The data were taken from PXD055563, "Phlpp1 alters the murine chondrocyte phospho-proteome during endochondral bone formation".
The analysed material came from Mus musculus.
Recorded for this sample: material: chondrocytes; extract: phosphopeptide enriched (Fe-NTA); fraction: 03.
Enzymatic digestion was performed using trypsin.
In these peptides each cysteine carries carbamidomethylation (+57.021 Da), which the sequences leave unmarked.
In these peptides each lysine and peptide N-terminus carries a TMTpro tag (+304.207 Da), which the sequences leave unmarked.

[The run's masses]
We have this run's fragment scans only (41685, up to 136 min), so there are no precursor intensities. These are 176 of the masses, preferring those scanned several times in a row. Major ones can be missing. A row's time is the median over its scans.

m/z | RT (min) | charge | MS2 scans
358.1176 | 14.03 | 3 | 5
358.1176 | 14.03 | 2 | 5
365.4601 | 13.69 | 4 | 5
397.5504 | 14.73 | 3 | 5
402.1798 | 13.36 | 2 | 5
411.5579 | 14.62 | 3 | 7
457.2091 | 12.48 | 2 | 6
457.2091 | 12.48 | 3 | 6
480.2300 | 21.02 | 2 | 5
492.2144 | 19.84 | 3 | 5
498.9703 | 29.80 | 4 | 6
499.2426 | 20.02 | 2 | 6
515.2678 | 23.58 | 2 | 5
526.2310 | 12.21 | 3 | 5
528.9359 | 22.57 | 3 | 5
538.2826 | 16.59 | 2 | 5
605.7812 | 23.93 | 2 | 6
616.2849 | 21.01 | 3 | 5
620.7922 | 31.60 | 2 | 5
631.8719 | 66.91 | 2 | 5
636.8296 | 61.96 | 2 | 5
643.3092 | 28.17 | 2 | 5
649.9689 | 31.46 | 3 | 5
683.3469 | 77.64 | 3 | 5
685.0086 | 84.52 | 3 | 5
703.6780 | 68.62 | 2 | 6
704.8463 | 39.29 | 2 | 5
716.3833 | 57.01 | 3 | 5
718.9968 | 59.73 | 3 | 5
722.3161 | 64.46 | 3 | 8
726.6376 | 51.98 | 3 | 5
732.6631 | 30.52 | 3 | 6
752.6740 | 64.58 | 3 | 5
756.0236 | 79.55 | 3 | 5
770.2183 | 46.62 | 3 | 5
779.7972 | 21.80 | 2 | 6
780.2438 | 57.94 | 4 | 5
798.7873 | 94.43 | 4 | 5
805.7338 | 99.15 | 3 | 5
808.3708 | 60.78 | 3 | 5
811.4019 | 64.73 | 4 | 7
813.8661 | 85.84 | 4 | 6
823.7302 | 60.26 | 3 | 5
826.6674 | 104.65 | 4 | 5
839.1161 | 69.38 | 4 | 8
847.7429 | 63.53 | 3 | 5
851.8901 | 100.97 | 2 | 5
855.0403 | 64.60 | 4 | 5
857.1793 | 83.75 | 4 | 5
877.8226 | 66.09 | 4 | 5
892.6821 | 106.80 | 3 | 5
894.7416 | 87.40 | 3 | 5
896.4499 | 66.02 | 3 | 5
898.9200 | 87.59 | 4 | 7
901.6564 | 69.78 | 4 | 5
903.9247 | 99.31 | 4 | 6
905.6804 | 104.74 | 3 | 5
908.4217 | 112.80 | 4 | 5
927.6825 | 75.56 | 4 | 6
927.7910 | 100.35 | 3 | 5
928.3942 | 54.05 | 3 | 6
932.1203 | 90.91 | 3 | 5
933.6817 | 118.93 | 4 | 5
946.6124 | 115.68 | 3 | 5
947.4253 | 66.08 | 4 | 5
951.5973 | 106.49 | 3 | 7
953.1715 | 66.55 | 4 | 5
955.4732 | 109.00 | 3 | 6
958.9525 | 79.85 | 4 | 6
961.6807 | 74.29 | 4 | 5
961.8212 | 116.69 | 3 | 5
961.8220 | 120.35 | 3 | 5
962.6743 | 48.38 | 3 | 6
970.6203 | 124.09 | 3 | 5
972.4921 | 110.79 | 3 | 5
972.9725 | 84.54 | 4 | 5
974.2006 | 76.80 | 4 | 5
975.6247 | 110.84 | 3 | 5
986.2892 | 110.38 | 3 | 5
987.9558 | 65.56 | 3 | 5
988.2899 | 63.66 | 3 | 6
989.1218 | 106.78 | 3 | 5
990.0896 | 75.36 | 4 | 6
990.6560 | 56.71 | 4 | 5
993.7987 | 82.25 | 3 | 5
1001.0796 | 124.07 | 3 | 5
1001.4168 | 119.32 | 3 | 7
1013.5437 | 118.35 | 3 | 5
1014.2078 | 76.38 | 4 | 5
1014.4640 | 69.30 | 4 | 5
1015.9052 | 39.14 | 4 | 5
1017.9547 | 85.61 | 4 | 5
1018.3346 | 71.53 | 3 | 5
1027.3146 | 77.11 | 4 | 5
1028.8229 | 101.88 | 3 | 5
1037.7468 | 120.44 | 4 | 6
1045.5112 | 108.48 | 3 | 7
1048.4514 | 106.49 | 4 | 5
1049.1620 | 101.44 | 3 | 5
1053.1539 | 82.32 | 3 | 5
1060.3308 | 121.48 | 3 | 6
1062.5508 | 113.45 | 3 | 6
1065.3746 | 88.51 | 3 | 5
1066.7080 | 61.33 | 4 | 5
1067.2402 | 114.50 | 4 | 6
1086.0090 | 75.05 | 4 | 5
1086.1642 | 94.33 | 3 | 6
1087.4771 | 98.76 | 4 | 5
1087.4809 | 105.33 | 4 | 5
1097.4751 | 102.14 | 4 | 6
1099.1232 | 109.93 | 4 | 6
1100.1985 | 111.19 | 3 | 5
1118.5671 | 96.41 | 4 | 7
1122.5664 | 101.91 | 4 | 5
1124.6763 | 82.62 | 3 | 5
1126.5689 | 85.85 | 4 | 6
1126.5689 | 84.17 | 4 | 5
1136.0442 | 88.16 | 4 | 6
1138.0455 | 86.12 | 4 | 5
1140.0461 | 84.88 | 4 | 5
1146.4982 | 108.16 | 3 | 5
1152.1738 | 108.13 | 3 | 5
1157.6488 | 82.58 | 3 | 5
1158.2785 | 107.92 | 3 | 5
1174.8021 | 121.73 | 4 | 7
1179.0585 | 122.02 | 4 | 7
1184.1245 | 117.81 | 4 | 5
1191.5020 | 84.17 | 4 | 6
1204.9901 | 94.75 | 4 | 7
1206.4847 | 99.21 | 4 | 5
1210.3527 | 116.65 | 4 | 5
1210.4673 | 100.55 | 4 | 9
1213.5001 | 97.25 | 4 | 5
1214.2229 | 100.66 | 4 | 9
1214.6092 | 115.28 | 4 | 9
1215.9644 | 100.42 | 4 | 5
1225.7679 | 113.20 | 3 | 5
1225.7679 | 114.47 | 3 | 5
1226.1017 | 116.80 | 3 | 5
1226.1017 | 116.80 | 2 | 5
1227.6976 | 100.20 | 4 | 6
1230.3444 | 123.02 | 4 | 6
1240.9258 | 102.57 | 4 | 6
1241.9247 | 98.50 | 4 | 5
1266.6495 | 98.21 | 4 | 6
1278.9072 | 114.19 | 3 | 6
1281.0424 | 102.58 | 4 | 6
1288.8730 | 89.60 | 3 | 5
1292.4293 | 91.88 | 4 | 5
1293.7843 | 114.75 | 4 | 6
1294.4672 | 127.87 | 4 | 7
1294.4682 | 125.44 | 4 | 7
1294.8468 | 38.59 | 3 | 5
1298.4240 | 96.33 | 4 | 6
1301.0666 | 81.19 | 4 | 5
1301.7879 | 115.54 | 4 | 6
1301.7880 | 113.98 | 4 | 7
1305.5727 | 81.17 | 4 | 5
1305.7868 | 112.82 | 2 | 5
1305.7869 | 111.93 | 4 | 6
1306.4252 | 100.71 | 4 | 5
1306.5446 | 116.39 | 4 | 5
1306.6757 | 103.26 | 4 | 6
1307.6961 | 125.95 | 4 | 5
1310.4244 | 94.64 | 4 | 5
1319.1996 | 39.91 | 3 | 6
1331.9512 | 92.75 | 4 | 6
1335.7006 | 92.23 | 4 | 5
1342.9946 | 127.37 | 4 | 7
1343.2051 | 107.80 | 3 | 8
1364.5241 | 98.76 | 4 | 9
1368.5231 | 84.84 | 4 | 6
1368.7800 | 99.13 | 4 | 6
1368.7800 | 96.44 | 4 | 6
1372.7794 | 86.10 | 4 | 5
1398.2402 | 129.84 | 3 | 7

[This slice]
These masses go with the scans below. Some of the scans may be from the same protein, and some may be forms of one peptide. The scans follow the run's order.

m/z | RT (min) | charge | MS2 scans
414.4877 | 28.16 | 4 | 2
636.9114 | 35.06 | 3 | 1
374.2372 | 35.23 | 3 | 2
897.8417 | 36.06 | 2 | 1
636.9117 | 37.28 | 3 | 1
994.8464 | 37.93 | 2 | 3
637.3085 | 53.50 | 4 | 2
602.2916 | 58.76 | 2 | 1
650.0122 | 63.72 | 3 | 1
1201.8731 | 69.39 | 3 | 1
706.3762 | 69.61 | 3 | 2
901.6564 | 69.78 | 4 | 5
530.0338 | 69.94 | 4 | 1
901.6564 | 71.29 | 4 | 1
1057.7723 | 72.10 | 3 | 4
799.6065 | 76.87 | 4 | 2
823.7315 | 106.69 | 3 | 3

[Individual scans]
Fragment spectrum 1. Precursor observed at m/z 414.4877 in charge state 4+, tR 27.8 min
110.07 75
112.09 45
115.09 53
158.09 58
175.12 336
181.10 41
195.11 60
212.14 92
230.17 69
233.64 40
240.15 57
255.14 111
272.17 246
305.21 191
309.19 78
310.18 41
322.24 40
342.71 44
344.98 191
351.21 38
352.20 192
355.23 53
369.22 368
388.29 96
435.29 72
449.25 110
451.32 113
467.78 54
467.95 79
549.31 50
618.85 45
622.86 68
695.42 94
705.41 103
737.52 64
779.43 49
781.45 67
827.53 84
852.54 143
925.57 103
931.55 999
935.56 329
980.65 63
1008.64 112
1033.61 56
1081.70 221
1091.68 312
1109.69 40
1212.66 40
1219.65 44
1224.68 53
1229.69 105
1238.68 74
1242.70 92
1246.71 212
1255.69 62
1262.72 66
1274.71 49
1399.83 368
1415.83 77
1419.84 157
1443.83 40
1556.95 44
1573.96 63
Likeliest peptide: KDRT(ph)PPPR
Estimated confidence: 0.99
What each peak is: immonium R-NH3 112.09 | y1-NH3 158.09 | y1 175.12 | y4(2+) 233.64 | y2-NH3 255.14 | y2 272.17 | whole tag 305.21 | y3-H2O 351.21 | y3-NH3 352.20 | y3 369.22 | y4-NH3 449.25 | y5-H3PO4 549.31 | y6-H3PO4 705.41 | b1 737.52 | b2 852.54 | a3 980.65 | b3 1008.64 | b4-H3PO4 1091.68

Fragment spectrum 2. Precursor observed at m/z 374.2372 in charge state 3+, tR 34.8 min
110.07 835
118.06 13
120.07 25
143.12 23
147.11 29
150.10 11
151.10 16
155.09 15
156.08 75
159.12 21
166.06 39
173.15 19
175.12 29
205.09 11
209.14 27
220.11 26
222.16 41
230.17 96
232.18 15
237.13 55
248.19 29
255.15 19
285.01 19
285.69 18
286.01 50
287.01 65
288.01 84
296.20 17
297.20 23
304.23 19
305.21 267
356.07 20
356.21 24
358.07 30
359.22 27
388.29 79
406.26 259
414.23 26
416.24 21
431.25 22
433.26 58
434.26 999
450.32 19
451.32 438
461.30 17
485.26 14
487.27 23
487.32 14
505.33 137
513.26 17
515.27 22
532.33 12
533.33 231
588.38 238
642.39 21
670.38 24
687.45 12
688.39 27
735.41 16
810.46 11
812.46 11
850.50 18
Likeliest peptide: none found

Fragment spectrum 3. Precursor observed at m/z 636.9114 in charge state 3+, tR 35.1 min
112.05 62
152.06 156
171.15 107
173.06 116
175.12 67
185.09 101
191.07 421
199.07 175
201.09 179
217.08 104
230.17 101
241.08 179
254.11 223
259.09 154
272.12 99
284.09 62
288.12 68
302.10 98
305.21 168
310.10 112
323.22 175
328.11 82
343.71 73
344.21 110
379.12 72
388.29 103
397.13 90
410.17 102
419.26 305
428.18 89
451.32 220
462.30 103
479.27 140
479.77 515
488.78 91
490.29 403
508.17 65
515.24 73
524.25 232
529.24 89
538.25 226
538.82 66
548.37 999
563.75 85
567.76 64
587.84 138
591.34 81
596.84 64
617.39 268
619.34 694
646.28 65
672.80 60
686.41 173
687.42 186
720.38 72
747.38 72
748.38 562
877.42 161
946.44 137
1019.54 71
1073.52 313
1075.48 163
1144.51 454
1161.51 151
Likeliest peptide: NAEEES(ph)ESEAEEGD
Estimated confidence: 0.98
What each peak is: y2-H2O 173.06 | y2 191.07 | SEA internal 288.12 | y3-H2O 302.10 | whole tag 305.21 | b1 419.26 | a2 462.30 | b2 490.29 | a3 591.34 | b3 619.34 | a4 720.38 | b4 748.38 | b5 877.42 | b6-H3PO4 946.44 | b7-H3PO4 1075.48

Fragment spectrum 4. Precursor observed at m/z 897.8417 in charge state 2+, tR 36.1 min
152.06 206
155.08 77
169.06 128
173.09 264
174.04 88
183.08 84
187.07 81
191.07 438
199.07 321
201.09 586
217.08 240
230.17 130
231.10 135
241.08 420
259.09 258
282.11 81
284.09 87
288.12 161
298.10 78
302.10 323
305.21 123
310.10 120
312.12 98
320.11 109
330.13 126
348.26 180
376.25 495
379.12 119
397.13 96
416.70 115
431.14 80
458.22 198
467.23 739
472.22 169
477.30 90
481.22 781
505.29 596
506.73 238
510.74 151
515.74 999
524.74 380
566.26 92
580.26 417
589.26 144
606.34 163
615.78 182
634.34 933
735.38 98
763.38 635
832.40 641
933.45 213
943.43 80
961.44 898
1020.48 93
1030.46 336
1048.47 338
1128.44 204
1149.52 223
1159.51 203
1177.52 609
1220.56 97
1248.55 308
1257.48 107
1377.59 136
Against scan 3, the neutral mass is about 114.04 Da lighter. Recurring here: that scan's y2. Moved by the same mass: that scan's b2 to 376.25 (b1 here), b3 to 505.29 (b2 here), b4 to 634.34 (b3 here), b5 to 763.38 (b4 here).
Likeliest peptide: AEEES(ph)ESEAEEGD
Estimated confidence: 0.99
What each peak is: EG-H2O internal 169.06 | EA-CO internal 173.09 | EA-H2O internal 183.08 | EG internal 187.07 | y2 191.07 | ES-H2O internal 199.07 | EA internal 201.09 | ES internal 217.08 | EE-CO internal 231.10 | EE-H2O internal 241.08 | EE internal 259.09 | SEA internal 288.12 | y3-H2O 302.10 | whole tag 305.21 | EAE-H2O internal 312.12 | y3 320.11 | EAE internal 330.13 | a1 348.26 | b1 376.25 | y4-H2O 431.14 | a2 477.30 | b2 505.29 | a3 606.34 | b3 634.34 | a4 735.38 | b4 763.38 | b5-H3PO4 832.40 | b6-H3PO4 961.44 | b7-H3PO4 1048.47 | b7-H2O 1128.44 | b8-H3PO4 1177.52 | b9-H3PO4 1248.55 | b8-H2O 1257.48 | b10-H3PO4 1377.59

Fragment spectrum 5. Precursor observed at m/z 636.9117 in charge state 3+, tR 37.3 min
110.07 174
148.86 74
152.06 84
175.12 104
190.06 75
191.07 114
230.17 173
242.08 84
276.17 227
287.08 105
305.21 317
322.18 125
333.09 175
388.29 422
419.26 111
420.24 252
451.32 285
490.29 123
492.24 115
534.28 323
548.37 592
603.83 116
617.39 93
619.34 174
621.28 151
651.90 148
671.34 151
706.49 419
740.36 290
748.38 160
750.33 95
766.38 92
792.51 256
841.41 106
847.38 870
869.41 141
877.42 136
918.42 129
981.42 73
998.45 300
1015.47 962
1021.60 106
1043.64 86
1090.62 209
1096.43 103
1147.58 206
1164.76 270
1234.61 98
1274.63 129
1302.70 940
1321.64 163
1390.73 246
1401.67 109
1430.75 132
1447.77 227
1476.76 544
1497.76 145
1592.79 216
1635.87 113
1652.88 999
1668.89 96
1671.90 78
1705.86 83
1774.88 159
Same precursor as scan 3, but 2 min later. The peaks in common include that scan's b1, b2, b3, b4, b5 and y2.
Likeliest peptide: NAEEES(ph)ESEAEEGD
Estimated confidence: 0.65
Lower-ranked matches: NAEEESES(ph)EAEEGD, 0.25
Too few site-determining ions to place the modification firmly.
What each peak is under the best match: y2 191.07 | whole tag 305.21 | b1 419.26 | b2 490.29 | b3 619.34 | b4 748.38 | b5 877.42

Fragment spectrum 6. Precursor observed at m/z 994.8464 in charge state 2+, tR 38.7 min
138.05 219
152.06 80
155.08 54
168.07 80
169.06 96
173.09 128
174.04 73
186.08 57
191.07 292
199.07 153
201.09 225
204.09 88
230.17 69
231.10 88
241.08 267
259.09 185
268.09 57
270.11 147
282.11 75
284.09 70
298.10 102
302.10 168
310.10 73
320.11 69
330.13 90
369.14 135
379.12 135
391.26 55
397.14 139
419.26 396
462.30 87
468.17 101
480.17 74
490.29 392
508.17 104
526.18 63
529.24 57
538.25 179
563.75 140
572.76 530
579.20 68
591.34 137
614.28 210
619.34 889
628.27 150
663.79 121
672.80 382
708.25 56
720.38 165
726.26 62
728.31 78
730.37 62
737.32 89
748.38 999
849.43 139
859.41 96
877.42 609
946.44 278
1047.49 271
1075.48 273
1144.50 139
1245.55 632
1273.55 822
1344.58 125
Relative to scan 3, the neutral mass is about 79.97 Da heavier. The peaks in common include scan 3's b1, b2, b3, b4, b5 and y2.
Likeliest peptide: NAEEES(ph)ES(ph)EAEEGD
Estimated confidence: 0.99
What each peak is: y2 191.07 | y3-H2O 302.10 | y3 320.11 | AEE internal 330.13 | a1 391.26 | b1 419.26 | a2 462.30 | b2 490.29 | a3 591.34 | b3 619.34 | a4 720.38 | b4-H2O 730.37 | b4 748.38 | a5 849.43 | b5-H2O 859.41 | b5 877.42 | b6-H3PO4 946.44 | b7-H3PO4 1075.48

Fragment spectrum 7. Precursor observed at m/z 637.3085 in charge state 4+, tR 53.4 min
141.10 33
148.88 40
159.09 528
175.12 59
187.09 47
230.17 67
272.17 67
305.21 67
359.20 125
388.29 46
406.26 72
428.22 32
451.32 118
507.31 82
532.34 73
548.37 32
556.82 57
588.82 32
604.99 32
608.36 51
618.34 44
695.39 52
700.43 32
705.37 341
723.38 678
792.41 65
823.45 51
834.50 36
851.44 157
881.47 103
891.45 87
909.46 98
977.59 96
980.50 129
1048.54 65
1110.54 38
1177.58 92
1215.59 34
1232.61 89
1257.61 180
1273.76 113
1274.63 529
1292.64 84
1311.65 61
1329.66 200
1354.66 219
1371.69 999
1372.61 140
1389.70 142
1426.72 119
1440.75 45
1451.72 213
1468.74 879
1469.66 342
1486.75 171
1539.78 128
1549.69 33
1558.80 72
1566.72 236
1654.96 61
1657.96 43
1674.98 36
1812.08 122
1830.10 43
Likeliest peptide: TTESWAPPPENVNHRS(ph)PSR
Estimated confidence: 0.98
What each peak is: immonium W 159.09 | y1 175.12 | whole tag 305.21 | y3 359.20 | b1 406.26 | y4-H3PO4 428.22 | b2 507.31 | a3 608.36 | b3-H2O 618.34 | a4 695.39 | b4-H2O 705.37 | b4 723.38 | a5 881.47 | b5-H2O 891.45 | b5 909.46 | b6 980.50 | y9-H3PO4 1048.54 | y10-H3PO4 1177.58 | y11-H3PO4 1274.63 | y12-H3PO4 1371.69 | y11 1372.61 | y13-H3PO4 1468.74 | y12 1469.66 | y14-H3PO4 1539.78 | y13-NH3 1549.69 | y13 1566.72

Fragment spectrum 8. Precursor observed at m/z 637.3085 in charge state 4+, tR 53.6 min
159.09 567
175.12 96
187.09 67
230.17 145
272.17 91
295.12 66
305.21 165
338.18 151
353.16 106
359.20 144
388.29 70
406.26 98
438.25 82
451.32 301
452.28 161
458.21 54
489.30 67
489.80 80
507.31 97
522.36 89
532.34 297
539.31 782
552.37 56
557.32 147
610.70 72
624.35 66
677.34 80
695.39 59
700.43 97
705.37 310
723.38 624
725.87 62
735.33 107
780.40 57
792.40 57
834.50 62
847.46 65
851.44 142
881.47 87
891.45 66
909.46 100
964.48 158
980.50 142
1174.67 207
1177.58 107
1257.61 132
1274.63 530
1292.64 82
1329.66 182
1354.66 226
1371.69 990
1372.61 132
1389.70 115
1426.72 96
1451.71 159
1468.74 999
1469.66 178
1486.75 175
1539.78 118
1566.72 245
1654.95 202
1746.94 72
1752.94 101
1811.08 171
The same precursor as scan 7 and at about the same time. Recurring here: scan 7's b4, b5, b6, y1, y3, y11, y12 and y13.
Likeliest peptide: TTESWAPPPENVNHRS(ph)PSR
Estimated confidence: 0.98
What each peak is: immonium W 159.09 | y1 175.12 | whole tag 305.21 | y3 359.20 | b1 406.26 | y11(3+) 458.21 | b2-H2O 489.30 | b2 507.31 | a4 695.39 | b4-H2O 705.37 | b4 723.38 | y12(2+) 735.33 | a5 881.47 | b5-H2O 891.45 | b5 909.46 | b6 980.50 | y10-H3PO4 1177.58 | y11-H3PO4 1274.63 | y12-H3PO4 1371.69 | y11 1372.61 | y13-H3PO4 1468.74 | y12 1469.66 | y14-H3PO4 1539.78 | y13 1566.72

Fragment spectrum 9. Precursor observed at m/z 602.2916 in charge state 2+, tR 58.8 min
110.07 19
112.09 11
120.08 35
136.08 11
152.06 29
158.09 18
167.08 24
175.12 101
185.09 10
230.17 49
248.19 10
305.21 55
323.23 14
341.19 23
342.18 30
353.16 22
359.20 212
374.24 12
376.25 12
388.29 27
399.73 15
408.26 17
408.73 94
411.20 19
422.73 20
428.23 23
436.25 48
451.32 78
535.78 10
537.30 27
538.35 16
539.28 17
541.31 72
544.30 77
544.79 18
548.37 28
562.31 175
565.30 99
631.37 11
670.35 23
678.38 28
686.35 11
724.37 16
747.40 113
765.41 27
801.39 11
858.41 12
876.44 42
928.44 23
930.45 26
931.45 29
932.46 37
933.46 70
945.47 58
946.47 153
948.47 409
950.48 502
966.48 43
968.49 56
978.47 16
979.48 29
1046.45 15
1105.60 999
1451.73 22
Likeliest peptide: MELS(ph)PSR
Estimated confidence: 0.99
What each peak is: immonium R-NH3 112.09 | y1-NH3 158.09 | y1 175.12 | whole tag 305.21 | y3-H2O 341.19 | y3-NH3 342.18 | y3 359.20 | a1 408.26 | y4-H3PO4 428.23 | b1 436.25 | a2 537.30 | y5-H3PO4 541.31 | b2 565.30 | y6-H3PO4 670.35 | b3 678.38 | b4-H3PO4 747.40

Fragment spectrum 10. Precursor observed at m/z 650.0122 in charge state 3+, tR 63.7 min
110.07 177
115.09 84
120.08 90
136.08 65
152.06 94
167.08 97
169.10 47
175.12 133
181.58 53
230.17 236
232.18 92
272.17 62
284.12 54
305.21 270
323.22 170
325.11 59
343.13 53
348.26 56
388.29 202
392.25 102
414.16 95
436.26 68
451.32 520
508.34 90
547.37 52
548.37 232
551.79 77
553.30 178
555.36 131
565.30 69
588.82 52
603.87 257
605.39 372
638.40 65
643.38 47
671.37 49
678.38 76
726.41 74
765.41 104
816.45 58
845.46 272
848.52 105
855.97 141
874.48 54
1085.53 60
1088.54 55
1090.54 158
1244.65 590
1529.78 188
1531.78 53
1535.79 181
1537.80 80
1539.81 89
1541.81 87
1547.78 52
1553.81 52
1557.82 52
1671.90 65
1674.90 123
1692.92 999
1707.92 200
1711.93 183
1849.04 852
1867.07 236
Compared with scan 9, this peptide measures about 744.45 Da heavier. Recurring here: that scan's b1, b2 and b3.
Likeliest peptide: MELSPSRAS(ph)PGK
Estimated confidence: 0.99
What each peak is: whole tag 305.21 | b1 436.26 | y1 451.32 | y2 508.34 | b7(2+) 553.30 | b2 565.30 | b8(2+) 588.82 | y3 605.39 | y10-H3PO4(2+) 643.38 | b3 678.38 | b4 765.41

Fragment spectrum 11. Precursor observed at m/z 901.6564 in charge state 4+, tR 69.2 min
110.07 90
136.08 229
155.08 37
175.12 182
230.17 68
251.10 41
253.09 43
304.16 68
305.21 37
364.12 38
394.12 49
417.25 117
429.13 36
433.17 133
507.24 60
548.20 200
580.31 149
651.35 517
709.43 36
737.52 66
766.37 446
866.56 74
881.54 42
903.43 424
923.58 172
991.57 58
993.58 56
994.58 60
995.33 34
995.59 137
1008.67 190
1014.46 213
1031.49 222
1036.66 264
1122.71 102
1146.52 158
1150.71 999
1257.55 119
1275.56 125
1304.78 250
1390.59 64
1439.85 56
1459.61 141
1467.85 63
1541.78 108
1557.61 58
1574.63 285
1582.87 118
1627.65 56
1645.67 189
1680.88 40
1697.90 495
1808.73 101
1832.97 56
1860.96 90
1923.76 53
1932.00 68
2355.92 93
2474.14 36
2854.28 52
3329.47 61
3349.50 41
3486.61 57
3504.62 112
Likeliest peptide: KEGINPGYDDYADS(ph)DEDQHDAYLER
Estimated confidence: 0.99
What each peak is: immonium H 110.07 | immonium Y 136.08 | PG internal 155.08 | y1 175.12 | HD internal 253.09 | y2 304.16 | whole tag 305.21 | YDD internal 394.12 | y3 417.25 | PGYD internal 433.17 | y8-H2O(2+) 507.24 | PGYDD internal 548.20 | y4 580.31 | y5 651.35 | b1 737.52 | y6 766.37 | b2 866.56 | y7 903.43 | b3 923.58 | a4 1008.67 | y8-NH3 1014.46 | y8 1031.49 | b4 1036.66 | a5 1122.71 | y9 1146.52 | b5 1150.71 | y10-H2O 1257.55 | y10 1275.56 | b7 1304.78 | y11 1390.59 | a8 1439.85 | y12-H3PO4 1459.61 | b8 1467.85 | y13-H3PO4 1574.63 | b9 1582.87 | y14-H3PO4 1645.67 | b10-NH3 1680.88 | b10 1697.90 | y15-H3PO4 1808.73 | a11 1832.97 | b11 1860.96 | y16-H3PO4 1923.76 | b12 1932.00 | y20-H3PO4 2355.92

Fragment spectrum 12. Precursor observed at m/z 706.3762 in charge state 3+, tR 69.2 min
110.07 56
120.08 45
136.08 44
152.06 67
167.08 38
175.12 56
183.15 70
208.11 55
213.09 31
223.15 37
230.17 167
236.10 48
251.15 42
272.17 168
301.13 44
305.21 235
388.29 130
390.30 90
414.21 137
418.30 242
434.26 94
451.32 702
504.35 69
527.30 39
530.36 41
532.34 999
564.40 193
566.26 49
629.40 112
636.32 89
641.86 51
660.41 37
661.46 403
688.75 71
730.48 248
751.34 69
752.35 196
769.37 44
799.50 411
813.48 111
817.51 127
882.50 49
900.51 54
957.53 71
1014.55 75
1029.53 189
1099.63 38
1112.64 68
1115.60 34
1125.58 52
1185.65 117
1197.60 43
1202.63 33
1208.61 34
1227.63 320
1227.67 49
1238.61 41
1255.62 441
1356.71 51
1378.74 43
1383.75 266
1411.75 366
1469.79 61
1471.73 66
Likeliest peptide: INPPSSGGTSSS(ph)PIK
Estimated confidence: 0.95
What each peak is: whole tag 305.21 | a1 390.30 | b1 418.30 | y1 451.32 | a2 504.35 | b2 532.34 | y2 564.40 | b3 629.40 | y3 661.46 | y4-H3PO4 730.48 | b5 813.48 | y5-H3PO4 817.51 | b6-H2O 882.50 | b6 900.51 | b7 957.53 | b8 1014.55 | b9 1115.60 | b10 1202.63

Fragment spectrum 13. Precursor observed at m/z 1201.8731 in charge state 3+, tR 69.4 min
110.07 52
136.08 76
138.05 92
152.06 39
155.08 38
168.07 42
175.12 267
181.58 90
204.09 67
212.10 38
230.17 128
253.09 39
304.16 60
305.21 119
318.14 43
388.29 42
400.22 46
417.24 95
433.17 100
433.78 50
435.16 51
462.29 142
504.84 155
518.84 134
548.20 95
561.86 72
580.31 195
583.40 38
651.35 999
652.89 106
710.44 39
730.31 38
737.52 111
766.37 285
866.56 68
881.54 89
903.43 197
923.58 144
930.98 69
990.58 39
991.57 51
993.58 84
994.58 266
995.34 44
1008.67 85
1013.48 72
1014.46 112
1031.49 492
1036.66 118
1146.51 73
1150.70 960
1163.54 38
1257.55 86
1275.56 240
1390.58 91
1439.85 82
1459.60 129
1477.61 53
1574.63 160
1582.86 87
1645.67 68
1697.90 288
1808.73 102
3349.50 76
Same neutral mass as scan 11, at another charge and at about the same time. Recurring here: scan 11's y4, y5, y6, y7, y8, y9, y10 and y11.
Likeliest peptide: KEGINPGYDDYADS(ph)DEDQHDAYLER
Estimated confidence: 0.99
What each peak is: immonium H 110.07 | immonium Y 136.08 | PG internal 155.08 | y1 175.12 | NP internal 212.10 | HD internal 253.09 | y2 304.16 | whole tag 305.21 | PGY internal 318.14 | y3-NH3 400.22 | y3 417.24 | PGYD internal 433.17 | b2(2+) 433.78 | b3(2+) 462.29 | b4(2+) 518.84 | PGYDD internal 548.20 | y4 580.31 | y5 651.35 | b7(2+) 652.89 | y12-H3PO4(2+) 730.31 | b1 737.52 | y6 766.37 | b2 866.56 | y7 903.43 | b3 923.58 | b11(2+) 930.98 | a4 1008.67 | y8-H2O 1013.48 | y8-NH3 1014.46 | y8 1031.49 | b4 1036.66 | y9 1146.51 | b5 1150.70 | y10-H2O 1257.55 | y10 1275.56 | y11 1390.58 | y12-H3PO4 1459.60 | y13-H3PO4 1574.63 | b9 1582.86 | y14-H3PO4 1645.67 | b10 1697.90 | y15-H3PO4 1808.73

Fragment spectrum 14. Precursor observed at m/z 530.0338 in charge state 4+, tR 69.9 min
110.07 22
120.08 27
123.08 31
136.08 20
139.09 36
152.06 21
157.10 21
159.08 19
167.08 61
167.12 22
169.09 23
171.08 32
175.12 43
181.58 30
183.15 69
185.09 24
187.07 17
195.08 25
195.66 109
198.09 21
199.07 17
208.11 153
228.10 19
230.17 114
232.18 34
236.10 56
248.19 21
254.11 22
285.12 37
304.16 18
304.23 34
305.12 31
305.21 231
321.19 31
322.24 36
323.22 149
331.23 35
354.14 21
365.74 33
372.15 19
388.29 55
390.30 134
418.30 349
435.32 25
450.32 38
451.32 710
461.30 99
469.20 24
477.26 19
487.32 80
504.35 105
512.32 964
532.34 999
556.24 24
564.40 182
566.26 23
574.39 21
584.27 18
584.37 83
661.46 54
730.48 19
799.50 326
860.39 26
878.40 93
Same neutral mass as scan 12, in a different charge state. Recurring here: scan 12's b1, b2, y1, y2 and y3.
Likeliest peptide: INPPSSGGTSSS(ph)PIK
Estimated confidence: 0.80
What each peak is: PS-CO internal 157.10 | GT internal 159.08 | PS-H2O internal 167.08 | PS internal 185.09 | whole tag 305.21 | y3(2+) 331.23 | y4-H3PO4(2+) 365.74 | a1 390.30 | b1 418.30 | y1 451.32 | a2 504.35 | b2 532.34 | y2 564.40 | y3 661.46 | y4-H3PO4 730.48

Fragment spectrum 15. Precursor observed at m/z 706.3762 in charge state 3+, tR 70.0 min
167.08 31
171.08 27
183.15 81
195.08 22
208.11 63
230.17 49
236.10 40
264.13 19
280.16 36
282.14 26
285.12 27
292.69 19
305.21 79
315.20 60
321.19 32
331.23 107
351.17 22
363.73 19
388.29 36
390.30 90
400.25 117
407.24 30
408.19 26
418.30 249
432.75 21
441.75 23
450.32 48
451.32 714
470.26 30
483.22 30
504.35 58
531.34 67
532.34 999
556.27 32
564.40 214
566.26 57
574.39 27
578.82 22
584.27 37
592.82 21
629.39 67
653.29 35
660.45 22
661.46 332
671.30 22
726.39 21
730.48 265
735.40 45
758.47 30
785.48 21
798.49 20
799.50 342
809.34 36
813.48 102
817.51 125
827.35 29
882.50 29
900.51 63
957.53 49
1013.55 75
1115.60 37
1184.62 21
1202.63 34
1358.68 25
Same precursor as scan 12. Recurring here: scan 12's b5, b6, b7, b9, b10, y1, y2 and y3.
Likeliest peptide: INPPSSGGTSSS(ph)PIK
Estimated confidence: 0.95
What each peak is: PPS-H2O internal 264.13 | PPS internal 282.14 | whole tag 305.21 | y3(2+) 331.23 | a1 390.30 | b1 418.30 | y1 451.32 | PPSSGG internal 483.22 | a2 504.35 | b2 532.34 | y2 564.40 | b3 629.39 | y3 661.46 | y4-H3PO4 730.48 | a5 785.48 | b5 813.48 | y5-H3PO4 817.51 | b6-H2O 882.50 | b6 900.51 | b7 957.53 | b9 1115.60 | b10-H2O 1184.62 | b10 1202.63 | b12-H3PO4 1358.68

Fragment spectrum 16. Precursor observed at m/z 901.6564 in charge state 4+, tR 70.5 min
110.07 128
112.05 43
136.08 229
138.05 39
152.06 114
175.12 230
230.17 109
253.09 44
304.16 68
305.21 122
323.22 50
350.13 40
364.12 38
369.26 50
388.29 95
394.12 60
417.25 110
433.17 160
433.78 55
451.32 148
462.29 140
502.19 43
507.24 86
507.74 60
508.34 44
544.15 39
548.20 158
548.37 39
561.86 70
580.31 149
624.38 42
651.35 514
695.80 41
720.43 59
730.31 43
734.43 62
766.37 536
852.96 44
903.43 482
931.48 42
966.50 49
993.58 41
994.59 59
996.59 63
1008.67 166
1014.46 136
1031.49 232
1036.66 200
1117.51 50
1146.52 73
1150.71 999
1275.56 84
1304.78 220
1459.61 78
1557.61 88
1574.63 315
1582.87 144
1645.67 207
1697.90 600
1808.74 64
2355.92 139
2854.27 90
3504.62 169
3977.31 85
The same precursor as scan 11. The peaks in common include scan 11's y3, y4, y5, y6, y7, y8, y9 and y10.
Likeliest peptide: KEGINPGYDDYADS(ph)DEDQHDAYLER
Estimated confidence: 0.99
What each peak is: immonium H 110.07 | immonium Y 136.08 | y1 175.12 | HD internal 253.09 | y2 304.16 | whole tag 305.21 | DYA internal 350.13 | b1(2+) 369.26 | YDD internal 394.12 | y3 417.25 | PGYD internal 433.17 | b2(2+) 433.78 | b3(2+) 462.29 | y8-H2O(2+) 507.24 | y8-NH3(2+) 507.74 | PGYDD internal 548.20 | y4 580.31 | b6(2+) 624.38 | y5 651.35 | y11(2+) 695.80 | y12-H3PO4(2+) 730.31 | b8(2+) 734.43 | y6 766.37 | y7 903.43 | b12(2+) 966.50 | a4 1008.67 | y8-NH3 1014.46 | y8 1031.49 | b4 1036.66 | y9 1146.52 | b5 1150.71 | y10 1275.56 | b7 1304.78 | y12-H3PO4 1459.61 | y13-H3PO4 1574.63 | b9 1582.87 | y14-H3PO4 1645.67 | b10 1697.90 | y15-H3PO4 1808.74 | y20-H3PO4 2355.92

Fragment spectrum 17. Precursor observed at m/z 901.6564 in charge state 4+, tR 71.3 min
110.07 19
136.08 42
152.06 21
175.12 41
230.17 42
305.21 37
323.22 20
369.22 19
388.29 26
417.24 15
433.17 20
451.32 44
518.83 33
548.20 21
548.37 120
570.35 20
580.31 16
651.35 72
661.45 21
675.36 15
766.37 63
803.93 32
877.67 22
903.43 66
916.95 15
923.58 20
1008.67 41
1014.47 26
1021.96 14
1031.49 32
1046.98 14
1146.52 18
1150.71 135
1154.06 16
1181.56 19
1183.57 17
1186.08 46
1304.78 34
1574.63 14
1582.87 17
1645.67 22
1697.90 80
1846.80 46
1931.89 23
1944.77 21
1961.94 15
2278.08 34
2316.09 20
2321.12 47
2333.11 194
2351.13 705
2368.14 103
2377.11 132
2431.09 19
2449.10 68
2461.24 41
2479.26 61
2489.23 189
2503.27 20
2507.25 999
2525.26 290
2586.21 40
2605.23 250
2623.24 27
Same precursor as scan 11, but 2 min later. Recurring here: scan 11's y1, y3, y4, y5, y6, y7, y8 and y9.
Likeliest peptide: KEGINPGYDDYADS(ph)DEDQHDAYLER
Estimated confidence: 0.95
What each peak is: immonium H 110.07 | immonium Y 136.08 | y1 175.12 | whole tag 305.21 | y3 417.24 | b4(2+) 518.83 | y4 580.31 | y5 651.35 | y6 766.37 | y7 903.43 | b3 923.58 | y8-NH3 1014.47 | y8 1031.49 | y9 1146.52 | b5 1150.71 | b7 1304.78 | y13-H3PO4 1574.63 | b9 1582.87 | y14-H3PO4 1645.67 | b10 1697.90

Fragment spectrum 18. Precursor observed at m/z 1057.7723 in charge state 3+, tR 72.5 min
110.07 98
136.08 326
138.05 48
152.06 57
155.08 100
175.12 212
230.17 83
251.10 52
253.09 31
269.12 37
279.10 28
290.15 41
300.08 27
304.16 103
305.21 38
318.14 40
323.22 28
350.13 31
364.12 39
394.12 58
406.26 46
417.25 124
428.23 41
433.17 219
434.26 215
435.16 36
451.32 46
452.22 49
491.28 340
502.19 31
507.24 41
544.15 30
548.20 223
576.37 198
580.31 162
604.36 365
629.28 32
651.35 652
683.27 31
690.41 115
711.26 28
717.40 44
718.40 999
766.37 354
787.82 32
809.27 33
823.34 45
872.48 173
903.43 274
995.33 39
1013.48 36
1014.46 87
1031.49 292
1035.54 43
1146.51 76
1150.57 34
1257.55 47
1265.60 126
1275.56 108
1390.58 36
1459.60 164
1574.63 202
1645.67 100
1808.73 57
Against scan 11, the neutral mass is about 432.30 Da lighter. Shared peaks include scan 11's y4, y5, y6, y7, y8, y9, y10 and y11. Shifted by that mass: that scan's b2 to 434.26 (b1 here), b3 to 491.28 (b2 here), b4 to 604.36 (b3 here), b5 to 718.40 (b4 here), b7 to 872.48 (b6 here).
Likeliest peptide: EGINPGYDDYADS(ph)DEDQHDAYLER
Estimated confidence: 0.99
What each peak is: immonium H 110.07 | immonium Y 136.08 | PG internal 155.08 | y1 175.12 | HD internal 253.09 | NPG internal 269.12 | YD internal 279.10 | y2 304.16 | whole tag 305.21 | PGY internal 318.14 | DYA internal 350.13 | YDD internal 394.12 | a1 406.26 | y3 417.25 | PGYD internal 433.17 | b1 434.26 | y7(2+) 452.22 | b2 491.28 | y8-H2O(2+) 507.24 | PGYDD internal 548.20 | a3 576.37 | y4 580.31 | b3 604.36 | y10-H2O(2+) 629.28 | y5 651.35 | a4 690.41 | PGYDDY internal 711.26 | b4 718.40 | y6 766.37 | y13-H3PO4(2+) 787.82 | y14-H3PO4(2+) 823.34 | b6 872.48 | y7 903.43 | y8-H2O 1013.48 | y8-NH3 1014.46 | y8 1031.49 | b7 1035.54 | y9 1146.51 | b8 1150.57 | y10-H2O 1257.55 | b9 1265.60 | y10 1275.56 | y11 1390.58 | y12-H3PO4 1459.60 | y13-H3PO4 1574.63 | y14-H3PO4 1645.67 | y15-H3PO4 1808.73

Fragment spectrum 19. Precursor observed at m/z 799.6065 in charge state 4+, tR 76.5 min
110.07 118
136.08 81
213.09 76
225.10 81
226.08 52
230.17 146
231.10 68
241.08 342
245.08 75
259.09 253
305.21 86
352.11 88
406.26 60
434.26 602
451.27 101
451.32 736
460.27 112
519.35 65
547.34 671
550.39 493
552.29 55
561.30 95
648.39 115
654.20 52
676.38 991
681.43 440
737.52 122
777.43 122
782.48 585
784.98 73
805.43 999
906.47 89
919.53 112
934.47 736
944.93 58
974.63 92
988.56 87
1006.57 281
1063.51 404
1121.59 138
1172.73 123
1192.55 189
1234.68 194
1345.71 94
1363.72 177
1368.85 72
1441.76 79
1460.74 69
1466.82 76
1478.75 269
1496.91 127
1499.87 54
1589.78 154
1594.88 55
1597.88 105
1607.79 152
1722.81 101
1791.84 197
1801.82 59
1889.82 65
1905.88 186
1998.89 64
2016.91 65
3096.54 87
Likeliest peptide: ELEEEEENS(ph)DEDELDSHTMVK
Estimated confidence: 0.99
What each peak is: immonium H 110.07 | SH internal 225.10 | EE-CO internal 231.10 | EE-H2O internal 241.08 | DE internal 245.08 | EE internal 259.09 | whole tag 305.21 | a1 406.26 | b1 434.26 | y5-H2O(2+) 451.27 | y1 451.32 | y5(2+) 460.27 | a2 519.35 | b2 547.34 | y2 550.39 | y7-H2O(2+) 552.29 | y7(2+) 561.30 | a3 648.39 | b3 676.38 | y3 681.43 | a4 777.43 | y4 782.48 | b4 805.43 | a5 906.47 | y5 919.53 | b5 934.47 | y6-H2O 988.56 | y6 1006.57 | b6 1063.51 | y7 1121.59 | b7 1192.55 | y8 1234.68 | y9-H2O 1345.71 | y9 1363.72 | y10-H2O 1460.74 | y10 1478.75 | y11-H2O 1589.78 | y11 1607.79 | y12 1722.81 | y13-H3PO4 1791.84 | y13 1889.82 | y14-H3PO4 1905.88

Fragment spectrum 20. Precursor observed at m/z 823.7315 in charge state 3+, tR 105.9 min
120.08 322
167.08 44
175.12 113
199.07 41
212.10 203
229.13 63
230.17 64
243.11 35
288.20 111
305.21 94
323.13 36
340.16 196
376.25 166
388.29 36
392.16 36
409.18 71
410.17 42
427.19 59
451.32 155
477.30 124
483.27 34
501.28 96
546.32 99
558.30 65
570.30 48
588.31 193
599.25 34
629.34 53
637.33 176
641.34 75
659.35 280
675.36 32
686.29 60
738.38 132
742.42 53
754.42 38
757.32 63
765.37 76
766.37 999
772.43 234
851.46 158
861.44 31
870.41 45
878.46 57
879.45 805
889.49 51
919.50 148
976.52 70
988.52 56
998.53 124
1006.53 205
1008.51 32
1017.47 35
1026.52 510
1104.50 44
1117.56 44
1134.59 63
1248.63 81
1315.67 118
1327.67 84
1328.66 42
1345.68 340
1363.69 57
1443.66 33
Likeliest peptide: ATCELFPNQSFLASGSS(ph)IR
Estimated confidence: 0.65
Lower-ranked matches: ATCELFPNQSFLASGS(ph)SIR, 0.30
Too few site-determining ions to place the modification firmly.
What each peak is under the best match: immonium F 120.08 | y1 175.12 | PN internal 212.10 | NQ internal 243.11 | y2 288.20 | whole tag 305.21 | PNQ internal 340.16 | b1 376.25 | y8-NH3(2+) 427.19 | b2 477.30 | y5-H3PO4 501.28 | y6-H3PO4 588.31 | y5 599.25 | b3 637.33 | y7-H3PO4 659.35 | y6 686.29 | a4 738.38 | y7 757.32 | b4 766.37 | y8-H3PO4 772.43 | a5 851.46 | b5-H2O 861.44 | y8 870.41 | b5 879.45 | y9-H3PO4 919.50 | a6 998.53 | y10-H3PO4 1006.53 | b6-H2O 1008.51 | y9 1017.47 | b6 1026.52 | y10 1104.50 | y11-H3PO4 1134.59 | y12-H3PO4 1248.63 | y13-H3PO4 1345.68 | y13 1443.66

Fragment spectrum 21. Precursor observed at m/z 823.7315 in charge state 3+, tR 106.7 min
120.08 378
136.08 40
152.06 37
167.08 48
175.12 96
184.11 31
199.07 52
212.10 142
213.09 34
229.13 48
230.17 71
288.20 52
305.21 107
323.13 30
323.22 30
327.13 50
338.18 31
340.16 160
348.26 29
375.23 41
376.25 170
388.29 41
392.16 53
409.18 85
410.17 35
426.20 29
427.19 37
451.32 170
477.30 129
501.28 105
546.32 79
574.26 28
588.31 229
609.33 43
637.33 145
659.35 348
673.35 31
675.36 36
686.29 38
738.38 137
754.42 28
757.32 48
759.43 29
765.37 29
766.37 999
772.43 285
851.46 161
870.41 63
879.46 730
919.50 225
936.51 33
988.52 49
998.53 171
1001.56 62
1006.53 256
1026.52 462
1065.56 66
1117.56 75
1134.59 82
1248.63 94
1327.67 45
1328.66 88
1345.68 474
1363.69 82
Likeliest peptide: ATCELFPNQSFLASGS(ph)SIR
Estimated confidence: 0.85
Lower-ranked matches: ATCELFPNQSFLAS(ph)GSSIR, 0.10; ATCELFPNQSFLASGSS(ph)IR, 0.05
Too few site-determining ions to place the modification firmly.
What each peak is under the best match: immonium F 120.08 | y1 175.12 | PN-CO internal 184.11 | PN internal 212.10 | y2 288.20 | whole tag 305.21 | PNQ internal 340.16 | a1 348.26 | y3 375.23 | b1 376.25 | y8-NH3(2+) 427.19 | b2 477.30 | y5-H3PO4 501.28 | PNQSF internal 574.26 | y6-H3PO4 588.31 | a3 609.33 | b3 637.33 | y7-H3PO4 659.35 | y13-H3PO4(2+) 673.35 | y6 686.29 | a4 738.38 | y7 757.32 | b4 766.37 | y8-H3PO4 772.43 | a5 851.46 | y8 870.41 | b5 879.46 | y9-H3PO4 919.50 | a6 998.53 | y10-H3PO4 1006.53 | b6 1026.52 | y11-H3PO4 1134.59 | y12-H3PO4 1248.63 | y13-H3PO4 1345.68

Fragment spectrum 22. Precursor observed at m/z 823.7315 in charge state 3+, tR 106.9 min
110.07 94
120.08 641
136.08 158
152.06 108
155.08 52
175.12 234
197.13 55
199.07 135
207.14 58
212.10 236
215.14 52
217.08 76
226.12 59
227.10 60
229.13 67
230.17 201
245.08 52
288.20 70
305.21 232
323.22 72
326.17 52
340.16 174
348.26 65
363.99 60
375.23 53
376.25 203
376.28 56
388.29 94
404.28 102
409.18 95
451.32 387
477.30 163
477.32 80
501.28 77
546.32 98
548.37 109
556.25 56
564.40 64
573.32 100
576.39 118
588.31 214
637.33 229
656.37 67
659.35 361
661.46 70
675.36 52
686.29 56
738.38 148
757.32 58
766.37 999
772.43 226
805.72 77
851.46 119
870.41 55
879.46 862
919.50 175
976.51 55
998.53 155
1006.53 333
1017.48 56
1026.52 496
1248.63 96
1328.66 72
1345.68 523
Same precursor as scan 21 and at about the same time. The peaks in common include that scan's b5, b6, y1, y2, y3, y6, y7 and y8.
Likeliest peptide: ATCELFPNQSFLASGS(ph)SIR
Estimated confidence: 0.85
Lower-ranked matches: ATCELFPNQSFLASGSS(ph)IR, 0.05; ATCELFPNQSFLAS(ph)GSSIR, 0.05
Too few site-determining ions to place the modification firmly.
What each peak is under the best match: immonium F 120.08 | y1 175.12 | PN internal 212.10 | y2 288.20 | whole tag 305.21 | PNQ internal 340.16 | a1 348.26 | y3 375.23 | b1 376.25 | b2 477.30 | y5-H3PO4 501.28 | y6-H3PO4 588.31 | b3 637.33 | y7-H3PO4 659.35 | y6 686.29 | a4 738.38 | y7 757.32 | b4 766.37 | y8-H3PO4 772.43 | a5 851.46 | y8 870.41 | b5 879.46 | y9-H3PO4 919.50 | a6 998.53 | y10-H3PO4 1006.53 | y9 1017.48 | b6 1026.52 | y12-H3PO4 1248.63 | y13-H3PO4 1345.68

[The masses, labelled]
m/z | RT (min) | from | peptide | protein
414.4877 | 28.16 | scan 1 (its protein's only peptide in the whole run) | KDRT(ph)PPPR | Rps26 (rests on one peptide)
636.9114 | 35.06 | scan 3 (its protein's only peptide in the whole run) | NAEEES(ph)ESEAEEGD | Bzw1 (rests on one peptide)
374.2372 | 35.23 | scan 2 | unlabelled | -
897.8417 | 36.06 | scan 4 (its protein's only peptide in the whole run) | AEEES(ph)ESEAEEGD | Bzw1 (rests on one peptide)
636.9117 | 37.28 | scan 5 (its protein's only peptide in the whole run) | NAEEES(ph)ESEAEEGD (site uncertain) | Bzw1 (rests on one peptide)
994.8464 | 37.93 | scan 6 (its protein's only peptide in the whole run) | NAEEES(ph)ES(ph)EAEEGD | Bzw1 (rests on one peptide)
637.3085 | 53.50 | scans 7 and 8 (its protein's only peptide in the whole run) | TTESWAPPPENVNHRS(ph)PSR | Drosha (rests on one peptide)
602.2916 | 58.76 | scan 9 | MELS(ph)PSR | Palmd
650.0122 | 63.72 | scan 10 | MELSPSRAS(ph)PGK | Palmd
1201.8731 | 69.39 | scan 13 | KEGINPGYDDYADS(ph)DEDQHDAYLER | Ssrp1
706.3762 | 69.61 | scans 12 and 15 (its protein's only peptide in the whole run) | INPPSSGGTSSS(ph)PIK | Pou2f1 (rests on one peptide)
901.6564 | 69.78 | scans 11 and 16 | KEGINPGYDDYADS(ph)DEDQHDAYLER | Ssrp1
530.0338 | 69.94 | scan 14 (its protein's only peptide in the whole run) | INPPSSGGTSSS(ph)PIK (uncertain) | Pou2f1, if the peptide is right (rests on one peptide)
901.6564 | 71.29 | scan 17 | KEGINPGYDDYADS(ph)DEDQHDAYLER | Ssrp1
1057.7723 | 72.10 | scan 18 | EGINPGYDDYADS(ph)DEDQHDAYLER | Ssrp1
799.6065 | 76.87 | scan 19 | ELEEEEENS(ph)DEDELDSHTMVK | Stk3
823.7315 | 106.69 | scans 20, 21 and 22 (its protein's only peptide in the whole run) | ATCELFPNQSFLASGS(ph)SIR (site uncertain) | Septin10 (rests on one peptide)

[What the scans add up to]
- Scans 3, 4, 5 and 6: 2 peptides of eIF5-mimic protein 2 (Bzw1, Q9CQC6). These scans cover residues 406-419 of its 419 residues.
- Scans 9 and 10: 2 peptides of Palmdelphin (Palmd, Q9JHU2). These scans cover residues 367-378 of its 551 residues.
- Scans 11, 13, 16, 17 and 18: 2 peptides of FACT complex subunit SSRP1 (Ssrp1, Q08943). These scans cover residues 431-455 of its 708 residues.